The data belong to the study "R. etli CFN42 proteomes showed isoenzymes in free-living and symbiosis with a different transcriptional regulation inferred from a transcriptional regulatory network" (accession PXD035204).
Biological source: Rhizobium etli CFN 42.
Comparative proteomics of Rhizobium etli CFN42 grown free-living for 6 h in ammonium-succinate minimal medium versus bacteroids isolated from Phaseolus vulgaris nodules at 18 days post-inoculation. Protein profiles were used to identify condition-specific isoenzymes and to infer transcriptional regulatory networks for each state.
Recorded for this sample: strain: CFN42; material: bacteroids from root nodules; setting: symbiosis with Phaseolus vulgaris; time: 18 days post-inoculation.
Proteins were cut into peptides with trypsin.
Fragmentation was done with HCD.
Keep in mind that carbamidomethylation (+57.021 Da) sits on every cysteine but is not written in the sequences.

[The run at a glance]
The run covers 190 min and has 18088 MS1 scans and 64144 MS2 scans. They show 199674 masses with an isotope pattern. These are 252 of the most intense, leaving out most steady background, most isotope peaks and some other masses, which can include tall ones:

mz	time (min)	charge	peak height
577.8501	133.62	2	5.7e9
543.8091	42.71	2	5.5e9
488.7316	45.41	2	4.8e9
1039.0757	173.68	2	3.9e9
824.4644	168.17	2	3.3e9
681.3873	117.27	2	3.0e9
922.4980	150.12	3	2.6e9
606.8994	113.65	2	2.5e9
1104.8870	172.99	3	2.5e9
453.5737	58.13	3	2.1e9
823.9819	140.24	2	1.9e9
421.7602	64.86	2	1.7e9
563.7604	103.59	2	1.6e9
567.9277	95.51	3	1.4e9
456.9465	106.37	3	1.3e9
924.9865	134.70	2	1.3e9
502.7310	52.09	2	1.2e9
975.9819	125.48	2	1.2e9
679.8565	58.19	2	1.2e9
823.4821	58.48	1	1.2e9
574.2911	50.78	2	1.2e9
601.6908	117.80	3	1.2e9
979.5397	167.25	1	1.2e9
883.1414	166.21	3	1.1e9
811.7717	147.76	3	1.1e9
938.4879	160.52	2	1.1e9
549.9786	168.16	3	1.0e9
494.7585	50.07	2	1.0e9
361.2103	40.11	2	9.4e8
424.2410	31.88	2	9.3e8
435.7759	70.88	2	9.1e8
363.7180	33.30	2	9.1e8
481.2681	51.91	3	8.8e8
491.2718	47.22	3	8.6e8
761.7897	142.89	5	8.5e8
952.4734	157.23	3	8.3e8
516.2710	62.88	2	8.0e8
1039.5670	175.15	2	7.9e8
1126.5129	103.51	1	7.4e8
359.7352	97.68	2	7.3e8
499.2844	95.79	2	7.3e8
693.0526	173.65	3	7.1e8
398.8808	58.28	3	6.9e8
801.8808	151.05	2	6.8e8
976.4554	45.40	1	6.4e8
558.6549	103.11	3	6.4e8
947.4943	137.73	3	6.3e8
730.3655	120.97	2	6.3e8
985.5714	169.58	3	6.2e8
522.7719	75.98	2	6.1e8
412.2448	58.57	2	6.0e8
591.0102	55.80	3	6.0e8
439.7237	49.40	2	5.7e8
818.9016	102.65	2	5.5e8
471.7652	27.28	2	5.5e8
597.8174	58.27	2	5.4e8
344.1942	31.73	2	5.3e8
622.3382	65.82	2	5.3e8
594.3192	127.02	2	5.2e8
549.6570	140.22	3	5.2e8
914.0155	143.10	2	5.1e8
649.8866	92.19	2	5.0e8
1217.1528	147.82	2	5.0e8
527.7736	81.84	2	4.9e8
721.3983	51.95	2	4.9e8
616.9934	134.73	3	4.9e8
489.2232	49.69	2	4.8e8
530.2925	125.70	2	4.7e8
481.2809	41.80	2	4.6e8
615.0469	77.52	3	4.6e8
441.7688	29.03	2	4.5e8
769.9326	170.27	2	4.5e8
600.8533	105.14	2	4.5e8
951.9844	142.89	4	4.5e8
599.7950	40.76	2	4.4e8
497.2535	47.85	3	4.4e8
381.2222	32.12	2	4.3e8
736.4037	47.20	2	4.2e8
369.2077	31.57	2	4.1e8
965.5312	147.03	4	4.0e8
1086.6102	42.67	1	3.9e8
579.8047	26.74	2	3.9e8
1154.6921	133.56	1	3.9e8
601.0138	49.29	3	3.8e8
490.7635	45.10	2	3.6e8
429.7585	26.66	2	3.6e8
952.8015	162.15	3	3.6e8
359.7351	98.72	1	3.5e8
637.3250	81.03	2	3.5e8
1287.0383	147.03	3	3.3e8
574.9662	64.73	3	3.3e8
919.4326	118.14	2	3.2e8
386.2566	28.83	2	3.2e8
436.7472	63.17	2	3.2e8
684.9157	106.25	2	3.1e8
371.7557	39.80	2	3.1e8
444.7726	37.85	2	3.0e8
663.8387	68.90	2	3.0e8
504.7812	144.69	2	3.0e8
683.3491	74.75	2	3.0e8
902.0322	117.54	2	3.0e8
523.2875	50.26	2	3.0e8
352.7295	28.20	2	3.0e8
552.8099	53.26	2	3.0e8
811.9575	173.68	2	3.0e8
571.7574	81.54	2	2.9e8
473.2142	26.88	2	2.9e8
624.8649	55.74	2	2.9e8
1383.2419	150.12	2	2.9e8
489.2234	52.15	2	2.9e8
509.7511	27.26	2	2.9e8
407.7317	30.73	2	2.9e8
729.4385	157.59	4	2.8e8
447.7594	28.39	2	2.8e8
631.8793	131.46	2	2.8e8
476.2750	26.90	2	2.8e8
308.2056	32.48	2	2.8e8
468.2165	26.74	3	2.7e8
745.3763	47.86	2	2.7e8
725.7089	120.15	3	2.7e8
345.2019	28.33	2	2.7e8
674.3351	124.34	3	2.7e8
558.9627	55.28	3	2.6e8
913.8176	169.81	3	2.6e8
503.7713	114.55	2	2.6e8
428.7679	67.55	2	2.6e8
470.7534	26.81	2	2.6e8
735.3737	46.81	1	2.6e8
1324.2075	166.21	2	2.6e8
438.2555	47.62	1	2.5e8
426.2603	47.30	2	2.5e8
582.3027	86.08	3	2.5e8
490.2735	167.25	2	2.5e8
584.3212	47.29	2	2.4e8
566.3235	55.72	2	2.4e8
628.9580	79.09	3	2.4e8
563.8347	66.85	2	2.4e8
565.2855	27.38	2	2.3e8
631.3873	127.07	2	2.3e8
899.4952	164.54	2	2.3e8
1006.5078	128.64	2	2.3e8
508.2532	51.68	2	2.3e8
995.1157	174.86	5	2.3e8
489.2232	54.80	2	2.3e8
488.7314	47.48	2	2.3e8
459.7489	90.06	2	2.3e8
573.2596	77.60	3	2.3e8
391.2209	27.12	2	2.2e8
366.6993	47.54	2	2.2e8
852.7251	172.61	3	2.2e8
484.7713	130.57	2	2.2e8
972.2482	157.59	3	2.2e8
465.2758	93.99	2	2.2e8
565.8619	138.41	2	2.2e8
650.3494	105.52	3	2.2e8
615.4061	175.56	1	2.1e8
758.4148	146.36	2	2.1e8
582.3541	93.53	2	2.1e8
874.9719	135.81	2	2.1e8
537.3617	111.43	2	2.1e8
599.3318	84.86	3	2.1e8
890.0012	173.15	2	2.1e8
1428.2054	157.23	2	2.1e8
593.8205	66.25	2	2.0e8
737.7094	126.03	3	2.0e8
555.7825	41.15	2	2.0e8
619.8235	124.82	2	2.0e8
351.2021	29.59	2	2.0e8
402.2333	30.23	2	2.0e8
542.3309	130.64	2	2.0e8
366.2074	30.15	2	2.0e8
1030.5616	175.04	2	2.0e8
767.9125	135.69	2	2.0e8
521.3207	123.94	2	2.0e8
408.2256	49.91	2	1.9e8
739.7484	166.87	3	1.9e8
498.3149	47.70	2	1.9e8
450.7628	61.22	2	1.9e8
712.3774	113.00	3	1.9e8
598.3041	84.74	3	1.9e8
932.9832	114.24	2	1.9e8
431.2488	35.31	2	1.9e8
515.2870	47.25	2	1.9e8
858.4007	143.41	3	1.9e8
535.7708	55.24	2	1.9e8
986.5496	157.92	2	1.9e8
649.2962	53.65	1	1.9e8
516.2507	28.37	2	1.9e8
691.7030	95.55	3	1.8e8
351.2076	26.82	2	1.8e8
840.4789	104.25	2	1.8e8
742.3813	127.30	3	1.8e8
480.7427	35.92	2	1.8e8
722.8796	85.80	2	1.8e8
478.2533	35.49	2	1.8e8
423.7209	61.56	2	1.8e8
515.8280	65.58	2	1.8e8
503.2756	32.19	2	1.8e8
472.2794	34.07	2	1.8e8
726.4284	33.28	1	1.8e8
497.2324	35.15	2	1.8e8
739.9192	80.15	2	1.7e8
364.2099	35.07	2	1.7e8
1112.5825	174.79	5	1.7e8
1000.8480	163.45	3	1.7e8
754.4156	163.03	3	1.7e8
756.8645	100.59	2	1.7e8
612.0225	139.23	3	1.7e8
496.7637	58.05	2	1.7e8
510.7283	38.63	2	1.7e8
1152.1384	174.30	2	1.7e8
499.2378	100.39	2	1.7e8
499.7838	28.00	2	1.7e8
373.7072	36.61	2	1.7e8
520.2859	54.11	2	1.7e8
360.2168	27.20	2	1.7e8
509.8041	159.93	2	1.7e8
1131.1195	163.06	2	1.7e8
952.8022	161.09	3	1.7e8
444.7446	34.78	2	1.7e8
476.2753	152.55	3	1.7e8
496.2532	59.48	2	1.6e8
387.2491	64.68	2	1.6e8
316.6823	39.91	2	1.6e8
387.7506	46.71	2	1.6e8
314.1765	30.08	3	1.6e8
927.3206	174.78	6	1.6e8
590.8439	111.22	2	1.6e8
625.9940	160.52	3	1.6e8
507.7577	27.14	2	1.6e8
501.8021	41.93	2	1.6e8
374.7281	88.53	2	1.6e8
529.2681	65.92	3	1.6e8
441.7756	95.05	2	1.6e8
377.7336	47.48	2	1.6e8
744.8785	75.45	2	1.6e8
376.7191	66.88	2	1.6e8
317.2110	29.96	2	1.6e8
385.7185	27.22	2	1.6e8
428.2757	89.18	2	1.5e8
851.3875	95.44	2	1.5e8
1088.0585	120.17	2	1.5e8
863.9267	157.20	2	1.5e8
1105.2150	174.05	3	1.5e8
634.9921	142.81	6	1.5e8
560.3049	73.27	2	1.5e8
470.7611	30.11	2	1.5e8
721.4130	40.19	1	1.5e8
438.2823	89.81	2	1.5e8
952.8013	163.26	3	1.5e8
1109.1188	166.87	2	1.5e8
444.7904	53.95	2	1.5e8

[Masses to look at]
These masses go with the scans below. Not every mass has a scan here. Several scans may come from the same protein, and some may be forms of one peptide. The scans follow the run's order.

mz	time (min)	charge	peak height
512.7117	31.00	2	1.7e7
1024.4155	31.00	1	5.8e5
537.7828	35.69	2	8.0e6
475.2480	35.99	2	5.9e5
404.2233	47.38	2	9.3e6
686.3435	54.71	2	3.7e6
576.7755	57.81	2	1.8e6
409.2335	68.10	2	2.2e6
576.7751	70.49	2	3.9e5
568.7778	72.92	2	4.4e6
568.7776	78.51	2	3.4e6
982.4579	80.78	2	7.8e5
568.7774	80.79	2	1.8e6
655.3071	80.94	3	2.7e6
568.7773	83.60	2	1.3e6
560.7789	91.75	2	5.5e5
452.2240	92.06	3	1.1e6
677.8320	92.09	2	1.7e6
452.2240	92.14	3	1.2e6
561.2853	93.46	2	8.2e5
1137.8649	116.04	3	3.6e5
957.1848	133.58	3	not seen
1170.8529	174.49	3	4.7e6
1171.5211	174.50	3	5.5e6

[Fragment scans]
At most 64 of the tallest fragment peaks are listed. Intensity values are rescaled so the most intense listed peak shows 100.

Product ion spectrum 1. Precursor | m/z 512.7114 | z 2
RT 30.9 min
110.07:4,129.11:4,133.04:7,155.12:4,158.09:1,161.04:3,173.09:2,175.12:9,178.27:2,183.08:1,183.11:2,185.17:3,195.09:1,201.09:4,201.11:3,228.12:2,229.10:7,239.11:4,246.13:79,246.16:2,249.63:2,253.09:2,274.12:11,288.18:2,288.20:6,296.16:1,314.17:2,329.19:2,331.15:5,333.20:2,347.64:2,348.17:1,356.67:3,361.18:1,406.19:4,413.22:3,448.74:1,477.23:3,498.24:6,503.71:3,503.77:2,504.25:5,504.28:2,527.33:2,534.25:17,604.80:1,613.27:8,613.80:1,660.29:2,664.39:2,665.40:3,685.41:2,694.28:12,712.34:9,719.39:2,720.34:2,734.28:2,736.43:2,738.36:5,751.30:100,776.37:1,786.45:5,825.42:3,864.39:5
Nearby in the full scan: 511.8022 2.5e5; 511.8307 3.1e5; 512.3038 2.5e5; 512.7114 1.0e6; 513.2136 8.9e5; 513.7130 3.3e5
Peptide matches:
* CIGCGACAR [99%]
Source protein: Ferredoxin III (RHE_PD00302, Q8KLI0)
Fragment ions:
| m/z | ion |
|---|---|
| 175.12 | y1 +R |
| 246.16 | y2 +A |
| 406.19 | y3 +C |
| 477.23 | y4 +A |
| 239.11 | y4 2+ |
| 534.25 | y5 +G |
| 694.28 | y6 +C |
| 347.64 | y6 2+ |
| 751.30 | y7 +G |
| 864.39 | y8 +I |
| 274.12 | b2 +CI |
| 331.15 | b3 +G |
| 158.09 | y1-NH3 |
| 734.28 | y7-NH3 |
| 133.04 | a1 |
| 246.13 | a2 |
| 503.71 | precursor-H2O 2+ |

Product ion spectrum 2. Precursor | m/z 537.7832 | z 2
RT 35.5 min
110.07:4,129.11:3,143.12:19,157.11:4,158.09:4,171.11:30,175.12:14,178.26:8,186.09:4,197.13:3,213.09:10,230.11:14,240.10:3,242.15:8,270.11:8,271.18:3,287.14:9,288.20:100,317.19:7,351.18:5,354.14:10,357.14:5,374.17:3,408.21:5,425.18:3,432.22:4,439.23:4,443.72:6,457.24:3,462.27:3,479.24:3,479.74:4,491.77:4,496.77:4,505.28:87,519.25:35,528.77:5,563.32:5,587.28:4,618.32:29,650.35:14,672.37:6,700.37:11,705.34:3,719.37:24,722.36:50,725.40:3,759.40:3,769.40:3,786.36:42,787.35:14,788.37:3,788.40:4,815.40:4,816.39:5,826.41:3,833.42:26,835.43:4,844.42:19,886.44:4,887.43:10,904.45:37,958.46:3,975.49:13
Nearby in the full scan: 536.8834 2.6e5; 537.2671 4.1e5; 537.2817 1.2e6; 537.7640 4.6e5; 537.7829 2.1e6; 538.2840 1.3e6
Peptide matches:
* VAANTVSDAAR [99%]
Source protein: Hypothetical conserved protein (RHE_CH01819, Q2K974)
Fragment ions:
| m/z | ion |
|---|---|
| 175.12 | y1 +R |
| 317.19 | y3 +AA |
| 432.22 | y4 +D |
| 519.25 | y5 +S |
| 618.32 | y6 +V |
| 719.37 | y7 +T |
| 833.42 | y8 +N |
| 904.45 | y9 +A |
| 975.49 | y10 +A |
| 171.11 | b2 +VA |
| 242.15 | b3 +A |
| 457.24 | b5 +NT |
| 157.11 | y1-H2O |
| 158.09 | y1-NH3 |
| 351.18 | y7-H2O 2+ |
| 815.40 | y8-H2O |
| 816.39 | y8-NH3 |
| 408.21 | y8-H2O 2+ |
| 886.44 | y9-H2O |
| 887.43 | y9-NH3 |
| 443.72 | y9-H2O 2+ |
| 958.46 | y10-NH3 |
| 479.24 | y10-H2O 2+ |
| 479.74 | y10-NH3 2+ |
| 439.23 | b5-H2O |
| 143.12 | a2 |
| 528.77 | precursor-H2O 2+ |
| 287.14 | ANT internal |

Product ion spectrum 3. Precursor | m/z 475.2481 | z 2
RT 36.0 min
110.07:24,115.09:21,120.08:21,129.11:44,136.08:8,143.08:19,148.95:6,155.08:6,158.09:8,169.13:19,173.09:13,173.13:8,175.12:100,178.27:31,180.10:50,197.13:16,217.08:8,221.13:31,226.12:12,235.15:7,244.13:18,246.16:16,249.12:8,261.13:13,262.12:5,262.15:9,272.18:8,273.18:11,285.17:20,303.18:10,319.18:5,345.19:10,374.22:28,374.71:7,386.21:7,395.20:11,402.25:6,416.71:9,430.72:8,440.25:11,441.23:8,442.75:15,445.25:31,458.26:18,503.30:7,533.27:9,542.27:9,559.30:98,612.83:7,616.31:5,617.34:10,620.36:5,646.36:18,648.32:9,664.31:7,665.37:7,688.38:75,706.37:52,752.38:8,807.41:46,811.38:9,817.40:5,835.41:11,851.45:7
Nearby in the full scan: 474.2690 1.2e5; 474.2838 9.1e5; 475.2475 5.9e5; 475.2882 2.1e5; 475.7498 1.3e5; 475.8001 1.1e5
Peptide matches:
* AATFNAAQR [99%]
Source protein: Adenine deaminase 2 (ade2, Q2K4Q9)
Fragment ions:
| m/z | ion |
|---|---|
| 175.12 | y1 +R |
| 303.18 | y2 +Q |
| 374.22 | y3 +A |
| 445.25 | y4 +A |
| 559.30 | y5 +N |
| 706.37 | y6 +F |
| 807.41 | y7 +T |
| 143.08 | b2 +AA |
| 244.13 | b3 +T |
| 158.09 | y1-NH3 |
| 542.27 | y5-NH3 |
| 395.20 | y7-H2O 2+ |
| 430.72 | y8-H2O 2+ |
| 226.12 | b3-H2O |
| 115.09 | a2 |
| 155.08 | AT-H2O internal |
| 173.09 | AT internal |
| 221.13 | TF-CO internal |
| 249.12 | TF internal |
| 262.12 | FN internal |
| 120.08 | Imm-F |
Further peaks fit a co-eluting peptide: LM(ox)ANTAGVR [z=2] - b2 261.13, y4 402.25, y5 503.30, y6 617.34, y7 688.38, y8 835.41

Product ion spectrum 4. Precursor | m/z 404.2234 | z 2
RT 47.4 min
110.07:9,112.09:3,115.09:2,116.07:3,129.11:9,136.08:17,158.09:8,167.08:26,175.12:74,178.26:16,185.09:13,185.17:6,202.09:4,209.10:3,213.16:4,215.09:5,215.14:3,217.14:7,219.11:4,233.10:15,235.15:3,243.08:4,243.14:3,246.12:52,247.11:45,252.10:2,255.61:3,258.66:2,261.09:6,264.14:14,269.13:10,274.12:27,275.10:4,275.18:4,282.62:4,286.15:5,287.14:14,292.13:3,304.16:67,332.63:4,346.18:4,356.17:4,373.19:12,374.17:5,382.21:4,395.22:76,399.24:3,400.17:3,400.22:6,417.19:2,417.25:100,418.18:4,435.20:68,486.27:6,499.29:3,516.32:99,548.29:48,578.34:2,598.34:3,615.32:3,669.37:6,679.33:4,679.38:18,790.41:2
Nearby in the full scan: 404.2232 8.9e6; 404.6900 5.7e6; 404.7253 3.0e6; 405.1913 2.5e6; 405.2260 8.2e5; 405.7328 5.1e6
Peptide matches: unidentified

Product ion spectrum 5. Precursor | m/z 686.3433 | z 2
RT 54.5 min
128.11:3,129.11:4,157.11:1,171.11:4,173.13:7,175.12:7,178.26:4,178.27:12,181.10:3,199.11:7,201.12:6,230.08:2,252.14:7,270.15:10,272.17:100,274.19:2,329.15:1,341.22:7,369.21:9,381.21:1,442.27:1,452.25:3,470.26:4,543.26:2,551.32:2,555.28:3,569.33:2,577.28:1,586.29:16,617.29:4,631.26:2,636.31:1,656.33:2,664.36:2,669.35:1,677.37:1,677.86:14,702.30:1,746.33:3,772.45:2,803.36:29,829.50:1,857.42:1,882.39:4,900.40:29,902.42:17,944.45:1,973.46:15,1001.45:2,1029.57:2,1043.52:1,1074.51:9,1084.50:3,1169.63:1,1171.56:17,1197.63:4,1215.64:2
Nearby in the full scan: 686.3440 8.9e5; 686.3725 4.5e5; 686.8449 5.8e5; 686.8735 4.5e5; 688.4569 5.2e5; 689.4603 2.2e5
Peptide matches:
* VTPTAVGETEDPR [99%]
Source protein: Hypothetical conserved protein (RHE_CH01819, Q2K974)
Fragment ions:
| m/z | ion |
|---|---|
| 175.12 | y1 +R |
| 272.17 | y2 +P |
| 617.29 | y5 +TED |
| 746.33 | y6 +E |
| 803.36 | y7 +G |
| 902.42 | y8 +V |
| 973.46 | y9 +A |
| 1074.51 | y10 +T |
| 1171.56 | y11 +P |
| 586.29 | y11 2+ |
| 201.12 | b2 +VT |
| 470.26 | b5 +PTA |
| 569.33 | b6 +V |
| 157.11 | y1-H2O |
| 577.28 | y11-H2O 2+ |
| 381.21 | b4-H2O |
| 452.25 | b5-H2O |
| 551.32 | b6-H2O |
| 173.13 | a2 |
| 442.27 | a5 |
| 171.11 | AV internal |
| 181.10 | TP-H2O internal |
| 199.11 | TP internal |
| 252.14 | PTA-H2O internal |
| 270.15 | PTA internal |
| 369.21 | PTAV internal |
| 555.28 | PTAVGE internal |

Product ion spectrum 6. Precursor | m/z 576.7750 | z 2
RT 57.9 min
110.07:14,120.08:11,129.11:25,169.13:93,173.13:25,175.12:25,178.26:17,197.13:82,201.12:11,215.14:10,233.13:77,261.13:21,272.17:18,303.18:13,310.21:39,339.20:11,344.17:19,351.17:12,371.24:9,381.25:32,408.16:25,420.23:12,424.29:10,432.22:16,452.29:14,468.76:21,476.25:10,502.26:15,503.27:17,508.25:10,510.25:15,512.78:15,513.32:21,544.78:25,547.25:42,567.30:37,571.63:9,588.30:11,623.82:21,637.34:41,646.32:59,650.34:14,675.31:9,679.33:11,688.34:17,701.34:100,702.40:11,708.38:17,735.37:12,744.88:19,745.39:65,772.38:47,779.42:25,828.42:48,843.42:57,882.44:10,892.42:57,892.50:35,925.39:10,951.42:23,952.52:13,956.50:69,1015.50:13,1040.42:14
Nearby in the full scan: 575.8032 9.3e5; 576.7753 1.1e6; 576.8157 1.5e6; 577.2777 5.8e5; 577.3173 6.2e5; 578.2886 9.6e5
Peptide matches:
* M(ox)IM(ox)VVDEAGR [99%]
Source protein: Ferredoxin III (RHE_PD00302, Q8KLI0)
Fragment ions:
| m/z | ion |
|---|---|
| 175.12 | y1 +R |
| 303.18 | y3 +AG |
| 432.22 | y4 +E |
| 547.25 | y5 +D |
| 646.32 | y6 +V |
| 745.39 | y7 +V |
| 892.42 | y8 +M(ox) |
| 261.13 | b2 +M(ox)I |
| 408.16 | b3 +M(ox) |
| 828.42 | y8-CH4SO |
| 197.13 | b2-CH4SO |
| 344.17 | b3-CH4SO |
| 588.30 | b5-H2O |
| 233.13 | a2 |
| 544.78 | precursor-CH4SO 2+ |

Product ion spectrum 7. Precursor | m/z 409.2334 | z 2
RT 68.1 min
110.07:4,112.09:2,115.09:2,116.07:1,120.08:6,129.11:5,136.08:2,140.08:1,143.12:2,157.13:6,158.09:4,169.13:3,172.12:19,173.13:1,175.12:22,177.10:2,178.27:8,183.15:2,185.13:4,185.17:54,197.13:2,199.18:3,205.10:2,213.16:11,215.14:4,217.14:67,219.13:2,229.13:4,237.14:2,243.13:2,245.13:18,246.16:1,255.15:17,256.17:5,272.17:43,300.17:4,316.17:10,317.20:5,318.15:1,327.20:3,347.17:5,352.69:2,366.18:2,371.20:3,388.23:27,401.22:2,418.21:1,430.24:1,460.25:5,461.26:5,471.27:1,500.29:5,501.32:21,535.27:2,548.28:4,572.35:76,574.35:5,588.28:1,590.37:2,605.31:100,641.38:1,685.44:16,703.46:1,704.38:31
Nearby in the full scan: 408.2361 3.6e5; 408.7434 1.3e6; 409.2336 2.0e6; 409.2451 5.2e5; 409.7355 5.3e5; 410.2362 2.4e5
Peptide matches:
* IVGFEPR [99%]
Source protein: Hypothetical conserved protein (RHE_CH01819, Q2K974)
Fragment ions:
| m/z | ion |
|---|---|
| 175.12 | y1 +R |
| 272.17 | y2 +P |
| 401.22 | y3 +E |
| 548.28 | y4 +F |
| 605.31 | y5 +G |
| 704.38 | y6 +V |
| 352.69 | y6 2+ |
| 213.16 | b2 +IV |
| 158.09 | y1-NH3 |
| 255.15 | y2-NH3 |
| 588.28 | y5-NH3 |
| 185.17 | a2 |
| 177.10 | GF-CO internal |
| 205.10 | GF internal |
| 112.09 | Imm-R-NH3 |
| 120.08 | Imm-F |

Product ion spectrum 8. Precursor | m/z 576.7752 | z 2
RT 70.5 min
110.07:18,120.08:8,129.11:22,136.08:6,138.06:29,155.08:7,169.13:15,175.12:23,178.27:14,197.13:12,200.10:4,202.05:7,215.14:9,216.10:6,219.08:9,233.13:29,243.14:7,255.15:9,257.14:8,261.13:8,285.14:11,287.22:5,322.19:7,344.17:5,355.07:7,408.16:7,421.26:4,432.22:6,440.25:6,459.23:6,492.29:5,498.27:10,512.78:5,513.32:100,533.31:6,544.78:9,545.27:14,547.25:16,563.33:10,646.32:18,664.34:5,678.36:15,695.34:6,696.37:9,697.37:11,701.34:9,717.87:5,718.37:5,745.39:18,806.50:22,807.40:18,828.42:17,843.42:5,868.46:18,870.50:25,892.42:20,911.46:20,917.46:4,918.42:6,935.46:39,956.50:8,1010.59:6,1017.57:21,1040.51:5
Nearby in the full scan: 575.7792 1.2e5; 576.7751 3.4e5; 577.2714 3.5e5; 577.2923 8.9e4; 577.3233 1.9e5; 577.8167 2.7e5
The same precursor as scan 6, but 13 min later. Shared peaks include scan 6's b2, b3, y1, y4, y5, y6, y7 and y8.
Peptide matches:
* M(ox)IM(ox)VVDEAGR [99%]
Source protein: Ferredoxin III (RHE_PD00302, Q8KLI0)
Fragment ions:
| m/z | ion |
|---|---|
| 175.12 | y1 +R |
| 432.22 | y4 +EAG |
| 547.25 | y5 +D |
| 646.32 | y6 +V |
| 745.39 | y7 +V |
| 892.42 | y8 +M(ox) |
| 261.13 | b2 +M(ox)I |
| 408.16 | b3 +M(ox) |
| 828.42 | y8-CH4SO |
| 197.13 | b2-CH4SO |
| 344.17 | b3-CH4SO |
| 233.13 | a2 |
| 544.78 | precursor-CH4SO 2+ |
Further peaks fit a co-eluting peptide: AM(ox)QEDAAVFR [z=2] - b2 219.08, y2 322.19, y3 421.26, y4 492.29, y5 563.33, y6 678.36, y7 807.40, y8 935.46

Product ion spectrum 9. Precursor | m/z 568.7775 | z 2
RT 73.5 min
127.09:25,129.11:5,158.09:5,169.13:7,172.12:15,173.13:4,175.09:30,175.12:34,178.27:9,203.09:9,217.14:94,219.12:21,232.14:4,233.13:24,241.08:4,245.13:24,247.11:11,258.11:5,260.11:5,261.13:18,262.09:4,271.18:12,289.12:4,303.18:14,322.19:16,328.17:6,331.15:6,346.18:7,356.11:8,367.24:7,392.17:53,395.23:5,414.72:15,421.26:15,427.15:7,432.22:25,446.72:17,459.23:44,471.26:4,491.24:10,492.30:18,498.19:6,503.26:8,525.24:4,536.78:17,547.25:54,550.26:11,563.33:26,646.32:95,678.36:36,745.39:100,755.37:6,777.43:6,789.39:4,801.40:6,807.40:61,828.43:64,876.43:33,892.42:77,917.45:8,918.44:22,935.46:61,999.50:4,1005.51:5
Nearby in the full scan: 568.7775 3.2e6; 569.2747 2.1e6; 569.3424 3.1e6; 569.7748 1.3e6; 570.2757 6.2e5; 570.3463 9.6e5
Against scan 6, this peptide measures about 15.99 Da lighter. Shared peaks include that scan's y1, y3, y4, y5, y6, y7 and y8. Moved by the same mass: that scan's b2 to 245.13, b3 to 392.17.
Peptide matches:
* MIM(ox)VVDEAGR [99%]
Source protein: Ferredoxin III (RHE_PD00302, Q8KLI0)
Fragment ions:
| m/z | ion |
|---|---|
| 175.12 | y1 +R |
| 232.14 | y2 +G |
| 303.18 | y3 +A |
| 432.22 | y4 +E |
| 547.25 | y5 +D |
| 646.32 | y6 +V |
| 745.39 | y7 +V |
| 892.42 | y8 +M(ox) |
| 446.72 | y8 2+ |
| 1005.51 | y9 +I |
| 503.26 | y9 2+ |
| 245.13 | b2 +MI |
| 392.17 | b3 +M(ox) |
| 491.24 | b4 +V |
| 158.09 | y1-NH3 |
| 828.43 | y8-CH4SO |
| 414.72 | y8-CH4SO 2+ |
| 471.26 | y9-CH4SO 2+ |
| 328.17 | b3-CH4SO |
| 217.14 | a2 |
| 536.78 | precursor-CH4SO 2+ |
| 219.12 | M(ox)V-CO internal |
| 233.13 | IM(ox)-CO internal |
| 247.11 | M(ox)V internal |
| 258.11 | EAG internal |
| 261.13 | IM(ox) internal |
| 346.18 | M(ox)VV internal |

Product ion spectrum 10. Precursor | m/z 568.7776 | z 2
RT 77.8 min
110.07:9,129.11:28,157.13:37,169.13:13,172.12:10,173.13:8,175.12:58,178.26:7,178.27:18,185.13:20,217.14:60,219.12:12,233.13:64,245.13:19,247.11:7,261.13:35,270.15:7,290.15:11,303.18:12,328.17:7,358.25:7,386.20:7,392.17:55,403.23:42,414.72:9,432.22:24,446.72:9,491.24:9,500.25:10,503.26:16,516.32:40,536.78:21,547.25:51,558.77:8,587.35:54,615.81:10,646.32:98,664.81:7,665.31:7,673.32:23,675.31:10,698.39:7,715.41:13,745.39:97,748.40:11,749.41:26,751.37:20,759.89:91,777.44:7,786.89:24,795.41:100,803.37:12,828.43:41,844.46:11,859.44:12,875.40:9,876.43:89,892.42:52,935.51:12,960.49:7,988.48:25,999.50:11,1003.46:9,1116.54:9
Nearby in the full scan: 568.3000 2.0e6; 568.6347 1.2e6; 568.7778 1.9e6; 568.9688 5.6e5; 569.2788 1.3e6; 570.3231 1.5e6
Same precursor as scan 9, but 4 min later. Recurring here: that scan's y3, y4, y5, y6, y7, y8, y8 2+ and y9 2+.
Peptide matches:
* MIM(ox)VVDEAGR [95%]
Source protein: Ferredoxin III (RHE_PD00302, Q8KLI0)
Fragment ions:
| m/z | ion |
|---|---|
| 175.12 | y1 +R |
| 303.18 | y3 +AG |
| 432.22 | y4 +E |
| 547.25 | y5 +D |
| 646.32 | y6 +V |
| 745.39 | y7 +V |
| 892.42 | y8 +M(ox) |
| 446.72 | y8 2+ |
| 503.26 | y9 2+ +I |
| 245.13 | b2 +MI |
| 392.17 | b3 +M(ox) |
| 491.24 | b4 +V |
| 828.43 | y8-CH4SO |
| 875.40 | y8-NH3 |
| 414.72 | y8-CH4SO 2+ |
| 988.48 | y9-NH3 |
| 328.17 | b3-CH4SO |
| 217.14 | a2 |
| 536.78 | precursor-CH4SO 2+ |

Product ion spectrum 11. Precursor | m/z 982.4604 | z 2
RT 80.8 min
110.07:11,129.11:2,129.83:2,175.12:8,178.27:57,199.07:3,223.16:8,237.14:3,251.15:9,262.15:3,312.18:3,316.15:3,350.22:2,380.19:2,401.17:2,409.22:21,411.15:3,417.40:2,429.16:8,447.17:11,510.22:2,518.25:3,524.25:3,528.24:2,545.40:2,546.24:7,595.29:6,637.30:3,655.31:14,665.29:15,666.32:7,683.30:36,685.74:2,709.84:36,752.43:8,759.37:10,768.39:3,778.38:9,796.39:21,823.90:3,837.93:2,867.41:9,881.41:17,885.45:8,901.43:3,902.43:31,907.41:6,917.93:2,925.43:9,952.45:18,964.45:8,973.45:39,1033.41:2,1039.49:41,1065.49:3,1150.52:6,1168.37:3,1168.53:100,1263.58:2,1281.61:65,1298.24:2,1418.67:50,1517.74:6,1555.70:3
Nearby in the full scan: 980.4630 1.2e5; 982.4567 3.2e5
Peptide matches:
* ETSEVHIESASQAADFSR [99%]
Source protein: Hypothetical conserved protein (RHE_CH01819, Q2K974)
Fragment ions:
| m/z | ion |
|---|---|
| 175.12 | y1 +R |
| 262.15 | y2 +S |
| 409.22 | y3 +F |
| 524.25 | y4 +D |
| 595.29 | y5 +A |
| 666.32 | y6 +A |
| 881.41 | y8 +SQ |
| 952.45 | y9 +A |
| 1039.49 | y10 +S |
| 1168.53 | y11 +E |
| 1281.61 | y12 +I |
| 1418.67 | y13 +H |
| 709.84 | y13 2+ |
| 1517.74 | y14 +V |
| 759.37 | y14 2+ |
| 823.90 | y15 2+ +E |
| 867.41 | y16 2+ +S |
| 917.93 | y17 2+ +T |
| 447.17 | b4 |
| 546.24 | b5 +V |
| 683.30 | b6 +H |
| 796.39 | b7 +I |
| 925.43 | b8 +E |
| 1555.70 | b15 |
| 1150.52 | y11-H2O |
| 429.16 | b4-H2O |
| 528.24 | b5-H2O |
| 665.29 | b6-H2O |
| 778.38 | b7-H2O |
| 907.41 | b8-H2O |
| 1065.49 | b10-H2O |
| 518.25 | a5 |
| 655.31 | a6 |
| 768.39 | a7 |
| 973.45 | precursor-H2O 2+ |
| 223.16 | HI-CO internal |
| 237.14 | VH internal |
| 251.15 | HI internal |
| 316.15 | SEV internal |
| 350.22 | VHI internal |
| 380.19 | HIE internal |
| 110.07 | Imm-H |

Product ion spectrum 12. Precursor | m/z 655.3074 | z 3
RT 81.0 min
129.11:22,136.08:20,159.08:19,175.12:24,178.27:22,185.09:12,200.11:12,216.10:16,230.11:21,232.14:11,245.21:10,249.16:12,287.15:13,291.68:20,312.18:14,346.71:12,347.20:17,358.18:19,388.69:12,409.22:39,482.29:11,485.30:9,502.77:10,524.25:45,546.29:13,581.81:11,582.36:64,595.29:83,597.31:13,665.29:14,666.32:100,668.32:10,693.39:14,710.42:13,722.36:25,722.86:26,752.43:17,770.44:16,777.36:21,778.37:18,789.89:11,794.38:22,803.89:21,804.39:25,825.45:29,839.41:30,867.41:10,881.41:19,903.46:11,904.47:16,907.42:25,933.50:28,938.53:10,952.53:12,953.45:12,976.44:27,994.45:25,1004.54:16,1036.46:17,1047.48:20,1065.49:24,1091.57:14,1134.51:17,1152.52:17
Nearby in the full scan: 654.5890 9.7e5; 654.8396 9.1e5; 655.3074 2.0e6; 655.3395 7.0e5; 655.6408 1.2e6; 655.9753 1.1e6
Same neutral mass as scan 11, at another charge and at about the same time. The peaks in common include scan 11's y1, y3, y4, y5, y6, y8 and y16 2+.
Peptide matches:
* ETSEVHIESASQAADFSR [90%]
Source protein: Hypothetical conserved protein (RHE_CH01819, Q2K974)
Fragment ions:
| m/z | ion |
|---|---|
| 175.12 | y1 +R |
| 409.22 | y3 +FS |
| 524.25 | y4 +D |
| 595.29 | y5 +A |
| 666.32 | y6 +A |
| 794.38 | y7 +Q |
| 881.41 | y8 +S |
| 867.41 | y16 2+ |
| 777.36 | y7-NH3 |
| 388.69 | y7-H2O 2+ |
| 665.29 | b6-H2O |
| 778.37 | b7-H2O |
| 907.42 | b8-H2O |
| 994.45 | b9-H2O |
| 1065.49 | b10-H2O |
| 1152.52 | b11-H2O |

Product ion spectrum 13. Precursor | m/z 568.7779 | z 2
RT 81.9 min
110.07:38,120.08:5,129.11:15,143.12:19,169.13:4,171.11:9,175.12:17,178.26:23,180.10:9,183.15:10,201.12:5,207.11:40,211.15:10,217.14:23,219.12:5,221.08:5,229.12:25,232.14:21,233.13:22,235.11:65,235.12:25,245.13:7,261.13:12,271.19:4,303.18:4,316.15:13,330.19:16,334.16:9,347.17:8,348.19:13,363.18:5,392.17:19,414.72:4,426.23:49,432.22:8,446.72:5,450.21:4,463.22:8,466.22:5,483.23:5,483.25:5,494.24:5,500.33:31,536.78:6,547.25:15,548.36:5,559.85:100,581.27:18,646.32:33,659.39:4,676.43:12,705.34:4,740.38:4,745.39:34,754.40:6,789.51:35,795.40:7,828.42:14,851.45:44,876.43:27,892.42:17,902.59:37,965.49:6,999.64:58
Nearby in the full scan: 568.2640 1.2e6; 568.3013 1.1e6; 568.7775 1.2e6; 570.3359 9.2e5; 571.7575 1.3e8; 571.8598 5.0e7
The same precursor as scan 10, but 4 min later. Recurring here: that scan's y1, y3, y4, y5, y6, y7, y8 and y8 2+.
Peptide matches:
* MIM(ox)VVDEAGR [80%]
* M(ox)IMVVDEAGR [20%]
Source protein: Ferredoxin III (RHE_PD00302, Q8KLI0)
Fragment ions for the first candidate:
| m/z | ion |
|---|---|
| 175.12 | y1 +R |
| 232.14 | y2 +G |
| 303.18 | y3 +A |
| 432.22 | y4 +E |
| 547.25 | y5 +D |
| 646.32 | y6 +V |
| 745.39 | y7 +V |
| 892.42 | y8 +M(ox) |
| 446.72 | y8 2+ |
| 245.13 | b2 +MI |
| 392.17 | b3 +M(ox) |
| 705.34 | b6 +VVD |
| 828.42 | y8-CH4SO |
| 414.72 | y8-CH4SO 2+ |
| 217.14 | a2 |
| 536.78 | precursor-CH4SO 2+ |

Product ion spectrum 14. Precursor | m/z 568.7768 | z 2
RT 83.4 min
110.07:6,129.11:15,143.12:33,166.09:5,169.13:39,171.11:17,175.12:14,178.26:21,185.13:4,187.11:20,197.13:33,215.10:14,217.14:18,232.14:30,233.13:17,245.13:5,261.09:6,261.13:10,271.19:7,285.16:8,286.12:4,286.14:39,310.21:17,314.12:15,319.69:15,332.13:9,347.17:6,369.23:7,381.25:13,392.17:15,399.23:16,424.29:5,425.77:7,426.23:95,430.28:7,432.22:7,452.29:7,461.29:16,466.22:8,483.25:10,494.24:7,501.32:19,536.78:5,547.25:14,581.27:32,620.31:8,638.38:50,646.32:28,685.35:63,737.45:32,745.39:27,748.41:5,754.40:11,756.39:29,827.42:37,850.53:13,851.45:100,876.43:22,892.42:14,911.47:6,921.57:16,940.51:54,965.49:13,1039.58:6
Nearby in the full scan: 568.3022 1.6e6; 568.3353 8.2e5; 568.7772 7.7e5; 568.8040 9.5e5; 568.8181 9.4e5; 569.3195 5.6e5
The same precursor as scan 9, but 10 min later. The peaks in common include that scan's b3, y1, y2, y4, y5, y6, y7 and y8.
Peptide matches:
* MIM(ox)VVDEAGR [50%]
* M(ox)IMVVDEAGR [40%]
Source protein: Ferredoxin III (RHE_PD00302, Q8KLI0)
Fragment ions for the first candidate:
| m/z | ion |
|---|---|
| 175.12 | y1 +R |
| 232.14 | y2 +G |
| 432.22 | y4 +EA |
| 547.25 | y5 +D |
| 646.32 | y6 +V |
| 745.39 | y7 +V |
| 892.42 | y8 +M(ox) |
| 245.13 | b2 +MI |
| 392.17 | b3 +M(ox) |
| 217.14 | a2 |
| 536.78 | precursor-CH4SO 2+ |
Further peaks fit a co-eluting peptide: DVALVHAAIAR [z=2] - b2 215.10, b3 286.14, b4 399.23, y4 430.28, y5 501.32, y6 638.38, y7 737.45, y8 850.53, y9 921.57

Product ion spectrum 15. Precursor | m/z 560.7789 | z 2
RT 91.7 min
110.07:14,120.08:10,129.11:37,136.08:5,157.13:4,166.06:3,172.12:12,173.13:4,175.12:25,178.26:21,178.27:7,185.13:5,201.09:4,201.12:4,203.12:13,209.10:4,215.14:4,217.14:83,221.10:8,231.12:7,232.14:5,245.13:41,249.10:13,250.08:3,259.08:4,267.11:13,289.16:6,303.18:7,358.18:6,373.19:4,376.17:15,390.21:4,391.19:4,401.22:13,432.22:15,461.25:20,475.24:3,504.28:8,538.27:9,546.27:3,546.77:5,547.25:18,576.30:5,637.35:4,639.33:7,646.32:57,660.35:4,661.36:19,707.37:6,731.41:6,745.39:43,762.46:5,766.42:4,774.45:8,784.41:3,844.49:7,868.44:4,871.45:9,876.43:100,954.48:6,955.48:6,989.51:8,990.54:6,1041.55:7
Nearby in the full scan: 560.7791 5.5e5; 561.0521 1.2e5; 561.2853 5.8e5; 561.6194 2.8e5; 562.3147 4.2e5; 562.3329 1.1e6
Against scan 9, this peptide measures about 16.00 Da lighter. The peaks in common include scan 9's b2, y1, y2, y3, y4, y5, y6 and y7. Moved by the same mass: that scan's b3 to 376.17, b4 to 475.24, y8 to 876.43, y9 to 989.51.
Peptide matches:
* MIMVVDEAGR [99%]
Source protein: Ferredoxin III (RHE_PD00302, Q8KLI0)
Fragment ions:
| m/z | ion |
|---|---|
| 175.12 | y1 +R |
| 232.14 | y2 +G |
| 303.18 | y3 +A |
| 432.22 | y4 +E |
| 547.25 | y5 +D |
| 646.32 | y6 +V |
| 745.39 | y7 +V |
| 876.43 | y8 +M |
| 989.51 | y9 +I |
| 245.13 | b2 +MI |
| 376.17 | b3 +M |
| 475.24 | b4 +V |
| 217.14 | a2 |
| 201.09 | EA internal |
| 203.12 | MV-CO internal |
| 231.12 | MV internal |

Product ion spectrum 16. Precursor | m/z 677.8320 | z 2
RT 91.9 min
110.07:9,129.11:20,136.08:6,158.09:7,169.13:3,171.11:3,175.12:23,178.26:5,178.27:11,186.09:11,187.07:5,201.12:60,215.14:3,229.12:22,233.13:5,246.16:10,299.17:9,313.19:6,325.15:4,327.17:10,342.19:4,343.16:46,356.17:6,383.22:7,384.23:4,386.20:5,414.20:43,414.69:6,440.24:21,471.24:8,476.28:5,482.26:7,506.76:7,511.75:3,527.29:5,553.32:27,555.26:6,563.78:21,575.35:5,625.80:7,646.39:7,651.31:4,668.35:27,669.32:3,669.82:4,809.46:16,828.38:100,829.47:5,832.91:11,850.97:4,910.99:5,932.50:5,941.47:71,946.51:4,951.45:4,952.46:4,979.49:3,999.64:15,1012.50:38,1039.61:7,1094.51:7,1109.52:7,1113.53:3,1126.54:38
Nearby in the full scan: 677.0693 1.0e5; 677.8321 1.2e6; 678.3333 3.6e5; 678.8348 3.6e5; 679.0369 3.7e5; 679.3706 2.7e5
Peptide matches:
* DINALCDLGHAR [99%]
Source protein: Glycerol-3-phosphate transcriptional regulator protein, DeoR family (glpRc, Q2K1D2)
Fragment ions:
| m/z | ion |
|---|---|
| 175.12 | y1 +R |
| 246.16 | y2 +A |
| 383.22 | y3 +H |
| 440.24 | y4 +G |
| 553.32 | y5 +L |
| 668.35 | y6 +D |
| 828.38 | y7 +C |
| 414.69 | y7 2+ |
| 941.47 | y8 +L |
| 471.24 | y8 2+ |
| 1012.50 | y9 +A |
| 506.76 | y9 2+ |
| 1126.54 | y10 +N |
| 563.78 | y10 2+ |
| 229.12 | b2 +DI |
| 343.16 | b3 +N |
| 414.20 | b4 +A |
| 527.29 | b5 +L |
| 555.26 | b10 2+ |
| 158.09 | y1-NH3 |
| 325.15 | b3-H2O |
| 201.12 | a2 |
| 386.20 | a4 |
| 669.32 | precursor-NH3 2+ |
| 171.11 | LG internal |
| 186.09 | NA internal |
| 299.17 | INA internal |
| 110.07 | Imm-H |
| 669.82 | precursor-NH3 2+ 13C |

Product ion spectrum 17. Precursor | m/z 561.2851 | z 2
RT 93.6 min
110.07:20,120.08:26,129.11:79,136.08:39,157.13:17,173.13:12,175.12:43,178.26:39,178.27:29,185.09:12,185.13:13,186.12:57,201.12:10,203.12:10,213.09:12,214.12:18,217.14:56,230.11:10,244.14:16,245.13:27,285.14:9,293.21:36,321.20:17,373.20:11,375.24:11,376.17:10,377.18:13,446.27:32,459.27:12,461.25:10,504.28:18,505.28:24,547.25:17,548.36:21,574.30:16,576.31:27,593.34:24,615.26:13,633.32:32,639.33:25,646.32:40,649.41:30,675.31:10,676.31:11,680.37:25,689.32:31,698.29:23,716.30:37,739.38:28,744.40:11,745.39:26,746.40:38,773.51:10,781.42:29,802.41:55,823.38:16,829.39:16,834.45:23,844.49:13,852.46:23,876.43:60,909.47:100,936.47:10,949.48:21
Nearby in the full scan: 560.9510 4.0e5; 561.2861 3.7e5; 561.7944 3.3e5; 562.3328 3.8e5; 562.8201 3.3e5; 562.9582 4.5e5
Peptide matches:
* MIMVVDEAGR via the M+1 peak [90%]
Source protein: Ferredoxin III (RHE_PD00302, Q8KLI0)
Fragment ions:
| m/z | ion |
|---|---|
| 175.12 | y1 +R |
| 547.25 | y5 |
| 646.32 | y6 +V |
| 745.39 | y7 +V |
| 876.43 | y8 +M |
| 245.13 | b2 +MI |
| 376.17 | b3 +M |
| 217.14 | a2 |

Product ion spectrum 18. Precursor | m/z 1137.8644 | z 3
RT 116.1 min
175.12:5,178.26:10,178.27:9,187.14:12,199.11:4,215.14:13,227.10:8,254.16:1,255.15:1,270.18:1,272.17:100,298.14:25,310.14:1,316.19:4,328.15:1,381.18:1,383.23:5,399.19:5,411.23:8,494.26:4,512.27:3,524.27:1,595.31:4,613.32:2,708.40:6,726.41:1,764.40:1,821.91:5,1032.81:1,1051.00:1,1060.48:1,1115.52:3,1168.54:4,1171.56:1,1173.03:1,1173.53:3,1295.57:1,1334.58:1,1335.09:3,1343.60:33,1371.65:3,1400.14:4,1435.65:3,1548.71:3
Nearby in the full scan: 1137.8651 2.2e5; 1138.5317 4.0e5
Compared with scan 5, this peptide measures about 2039.90 Da heavier. The peaks in common include scan 5's y1, y2 and y11.
Peptide matches:
* TLTPEALPEDDENAGTDDRVTPTAVGETEDPR [90%]
Source protein: Hypothetical conserved protein (RHE_CH01819, Q2K974)
Fragment ions:
| m/z | ion |
|---|---|
| 175.12 | y1 +R |
| 272.17 | y2 +P |
| 1171.56 | y11 |
| 764.40 | y14 2+ +RVT |
| 821.91 | y15 2+ +D |
| 1051.00 | y20 2+ |
| 1115.52 | y21 2+ +E |
| 1173.03 | y22 2+ +D |
| 1343.60 | y25 2+ +PED |
| 1400.14 | y26 2+ +L |
| 1435.65 | y27 2+ +A |
| 1548.71 | y29 2+ +PE |
| 1032.81 | y29 3+ |
| 215.14 | b2 +TL |
| 316.19 | b3 +T |
| 613.32 | b6 +PEA |
| 726.41 | b7 +L |
| 254.16 | y2-H2O |
| 255.15 | y2-NH3 |
| 1334.58 | y25-H2O 2+ |
| 1335.09 | y25-NH3 2+ |
| 524.27 | b5-H2O |
| 595.31 | b6-H2O |
| 708.40 | b7-H2O |
| 187.14 | a2 |
| 199.11 | TP internal |
| 227.10 | PE internal |
| 298.14 | PEA internal |
| 310.14 | TPE-H2O internal |
| 328.15 | TPE internal |
| 399.19 | TPEA internal |
| 411.23 | PEAL internal |

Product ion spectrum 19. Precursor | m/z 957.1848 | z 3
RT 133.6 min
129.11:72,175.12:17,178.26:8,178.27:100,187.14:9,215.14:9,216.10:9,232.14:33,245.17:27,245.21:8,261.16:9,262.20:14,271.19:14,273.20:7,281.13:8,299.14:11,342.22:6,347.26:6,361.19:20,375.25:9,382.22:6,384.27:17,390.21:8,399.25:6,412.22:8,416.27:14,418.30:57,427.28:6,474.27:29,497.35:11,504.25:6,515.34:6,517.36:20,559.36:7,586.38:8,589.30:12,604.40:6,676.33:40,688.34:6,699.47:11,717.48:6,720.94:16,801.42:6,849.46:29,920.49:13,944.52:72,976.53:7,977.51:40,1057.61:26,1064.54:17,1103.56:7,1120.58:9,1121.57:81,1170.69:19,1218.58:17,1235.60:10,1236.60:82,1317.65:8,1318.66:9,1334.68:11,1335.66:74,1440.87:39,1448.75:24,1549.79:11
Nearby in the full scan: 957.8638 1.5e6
Peptide matches: not identified

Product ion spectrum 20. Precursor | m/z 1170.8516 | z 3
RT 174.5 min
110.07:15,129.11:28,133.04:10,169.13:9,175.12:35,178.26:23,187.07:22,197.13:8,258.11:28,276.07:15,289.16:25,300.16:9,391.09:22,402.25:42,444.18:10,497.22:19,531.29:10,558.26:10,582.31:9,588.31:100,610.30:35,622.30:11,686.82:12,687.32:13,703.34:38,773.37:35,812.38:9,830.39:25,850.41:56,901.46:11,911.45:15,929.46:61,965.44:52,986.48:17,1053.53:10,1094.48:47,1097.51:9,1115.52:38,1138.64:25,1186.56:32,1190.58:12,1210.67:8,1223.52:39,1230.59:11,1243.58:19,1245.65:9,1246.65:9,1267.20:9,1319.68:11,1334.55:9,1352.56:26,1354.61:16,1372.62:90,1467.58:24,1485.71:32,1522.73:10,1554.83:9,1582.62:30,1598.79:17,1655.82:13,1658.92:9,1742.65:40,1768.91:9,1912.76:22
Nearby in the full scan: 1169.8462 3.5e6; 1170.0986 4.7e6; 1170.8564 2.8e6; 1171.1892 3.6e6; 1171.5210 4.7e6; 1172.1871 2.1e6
Peptide matches:
* EVMHLYGVGEAGEILGICDDEEEDFDGELNR [99%]
Source protein: Ferredoxin III (RHE_PD00302, Q8KLI0)
Fragment ions:
| m/z | ion |
|---|---|
| 175.12 | y1 +R |
| 289.16 | y2 +N |
| 402.25 | y3 +L |
| 531.29 | y4 +E |
| 588.31 | y5 +G |
| 703.34 | y6 +D |
| 850.41 | y7 +F |
| 965.44 | y8 +D |
| 1094.48 | y9 +E |
| 1223.52 | y10 +E |
| 1352.56 | y11 +E |
| 1582.62 | y13 +DD |
| 1742.65 | y14 +C |
| 1912.76 | y16 +GI |
| 497.22 | b4 |
| 610.30 | b5 +L |
| 773.37 | b6 +Y |
| 830.39 | b7 +G |
| 929.46 | b8 +V |
| 986.48 | b9 +G |
| 1115.52 | b10 +E |
| 558.26 | b10 2+ |
| 1186.56 | b11 +A |
| 1243.58 | b12 +G |
| 622.30 | b12 2+ |
| 1372.62 | b13 +E |
| 686.82 | b13 2+ |
| 1485.71 | b14 +I |
| 1598.79 | b15 +L |
| 1655.82 | b16 +G |
| 1768.91 | b17 +I |
| 1334.55 | y11-H2O |
| 812.38 | b7-H2O |
| 911.45 | b8-H2O |
| 1097.51 | b10-H2O |
| 1354.61 | b13-H2O |
| 582.31 | a5 |
| 901.46 | a8 |
| 187.07 | GE internal |
| 258.11 | GEA internal |
| 276.07 | CD internal |
| 300.16 | GEI internal |
| 391.09 | CDD internal |
| 110.07 | Imm-H |
| 133.04 | Imm-C(cam) |
| 687.32 | b13 2+ 13C |

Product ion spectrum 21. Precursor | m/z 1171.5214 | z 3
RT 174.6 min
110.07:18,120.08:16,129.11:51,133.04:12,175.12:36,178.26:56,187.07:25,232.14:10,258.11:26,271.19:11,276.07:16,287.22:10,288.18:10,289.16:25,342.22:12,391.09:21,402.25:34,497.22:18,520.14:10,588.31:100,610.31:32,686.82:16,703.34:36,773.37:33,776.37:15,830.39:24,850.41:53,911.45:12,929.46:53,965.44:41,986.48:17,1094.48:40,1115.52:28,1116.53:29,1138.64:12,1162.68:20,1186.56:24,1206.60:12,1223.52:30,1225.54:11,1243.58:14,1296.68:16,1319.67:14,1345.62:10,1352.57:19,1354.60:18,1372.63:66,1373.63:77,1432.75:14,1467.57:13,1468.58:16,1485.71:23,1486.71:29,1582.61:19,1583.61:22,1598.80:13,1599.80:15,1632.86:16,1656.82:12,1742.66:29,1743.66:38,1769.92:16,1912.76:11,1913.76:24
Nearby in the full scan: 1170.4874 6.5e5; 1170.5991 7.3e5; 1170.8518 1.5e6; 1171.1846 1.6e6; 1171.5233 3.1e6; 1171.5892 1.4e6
Peptide matches:
* EVMHLYGVGEAGEILGICDDEEEDFDGELNR via the M+2 peak [99%]
Source protein: Ferredoxin III (RHE_PD00302, Q8KLI0)
Fragment ions:
| m/z | ion |
|---|---|
| 175.12 | y1 +R |
| 289.16 | y2 +N |
| 402.25 | y3 +L |
| 588.31 | y5 +GE |
| 703.34 | y6 +D |
| 850.41 | y7 +F |
| 965.44 | y8 +D |
| 1094.48 | y9 +E |
| 1223.52 | y10 +E |
| 1352.57 | y11 +E |
| 1582.61 | y13 +DD |
| 1742.66 | y14 +C |
| 1912.76 | y16 +GI |
| 497.22 | b4 |
| 610.31 | b5 +L |
| 773.37 | b6 +Y |
| 830.39 | b7 +G |
| 929.46 | b8 +V |
| 986.48 | b9 +G |
| 1115.52 | b10 +E |
| 1186.56 | b11 +A |
| 1243.58 | b12 +G |
| 1372.63 | b13 +E |
| 686.82 | b13 2+ |
| 1485.71 | b14 +I |
| 1598.80 | b15 +L |
| 911.45 | b8-H2O |
| 187.07 | GE internal |
| 258.11 | GEA internal |
| 276.07 | CD internal |
| 391.09 | CDD internal |
| 520.14 | CDDE internal |
| 110.07 | Imm-H |
| 120.08 | Imm-F |
| 133.04 | Imm-C(cam) |
| 1116.53 | b10 13C |
| 1373.63 | b13 13C |
| 1486.71 | b14 13C |
| 1583.61 | y13 13C |
| 1599.80 | b15 13C |
| 1743.66 | y14 13C |
| 1913.76 | y16 13C |

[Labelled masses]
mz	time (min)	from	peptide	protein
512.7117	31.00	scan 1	CIGCGACAR	Ferredoxin III (Q8KLI0)
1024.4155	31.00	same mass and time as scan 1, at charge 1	CIGCGACAR	Ferredoxin III (Q8KLI0)
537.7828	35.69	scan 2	VAANTVSDAAR	Hypothetical conserved protein (Q2K974)
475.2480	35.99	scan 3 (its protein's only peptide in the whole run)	AATFNAAQR	ade2 (rests on one peptide)
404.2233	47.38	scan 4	unknown	-
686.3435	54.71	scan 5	VTPTAVGETEDPR	Hypothetical conserved protein (Q2K974)
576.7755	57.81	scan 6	M(ox)IM(ox)VVDEAGR	Ferredoxin III (Q8KLI0)
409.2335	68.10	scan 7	IVGFEPR	Hypothetical conserved protein (Q2K974)
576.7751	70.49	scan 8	M(ox)IM(ox)VVDEAGR	Ferredoxin III (Q8KLI0)
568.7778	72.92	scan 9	MIM(ox)VVDEAGR	Ferredoxin III (Q8KLI0)
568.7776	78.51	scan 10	MIM(ox)VVDEAGR	Ferredoxin III (Q8KLI0)
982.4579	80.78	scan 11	ETSEVHIESASQAADFSR	Hypothetical conserved protein (Q2K974)
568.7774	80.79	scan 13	MIM(ox)VVDEAGR (site uncertain)	Ferredoxin III (Q8KLI0)
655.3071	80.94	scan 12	ETSEVHIESASQAADFSR	Hypothetical conserved protein (Q2K974)
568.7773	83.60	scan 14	MIM(ox)VVDEAGR (site uncertain)	Ferredoxin III (Q8KLI0)
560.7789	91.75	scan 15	MIMVVDEAGR	Ferredoxin III (Q8KLI0)
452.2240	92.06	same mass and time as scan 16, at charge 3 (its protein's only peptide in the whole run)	DINALCDLGHAR	glpRc (rests on one peptide)
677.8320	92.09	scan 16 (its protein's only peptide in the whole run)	DINALCDLGHAR	glpRc (rests on one peptide)
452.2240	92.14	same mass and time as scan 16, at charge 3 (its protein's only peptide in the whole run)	DINALCDLGHAR	glpRc (rests on one peptide)
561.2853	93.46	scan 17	MIMVVDEAGR via the M+1 peak	Ferredoxin III (Q8KLI0)
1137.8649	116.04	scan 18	TLTPEALPEDDENAGTDDRVTPTAVGETEDPR	Hypothetical conserved protein (Q2K974)
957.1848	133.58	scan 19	unknown	-
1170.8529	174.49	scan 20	EVMHLYGVGEAGEILGICDDEEEDFDGELNR	Ferredoxin III (Q8KLI0)
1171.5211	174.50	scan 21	EVMHLYGVGEAGEILGICDDEEEDFDGELNR via the M+2 peak	Ferredoxin III (Q8KLI0)

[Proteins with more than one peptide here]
- Scans 1, 6, 8, 9, 10, 13, 14, 15, 17, 20 and 21: 3 peptides of Ferredoxin III (RHE_PD00302, Q8KLI0). These scans cover residues 39-88 of its 105 residues.
- Scans 2, 5, 7, 11, 12 and 18: 5 peptides of Hypothetical conserved protein (RHE_CH01819, Q2K974). These scans cover residues 29-46, 638-655 and 756-787 of its 1063 residues.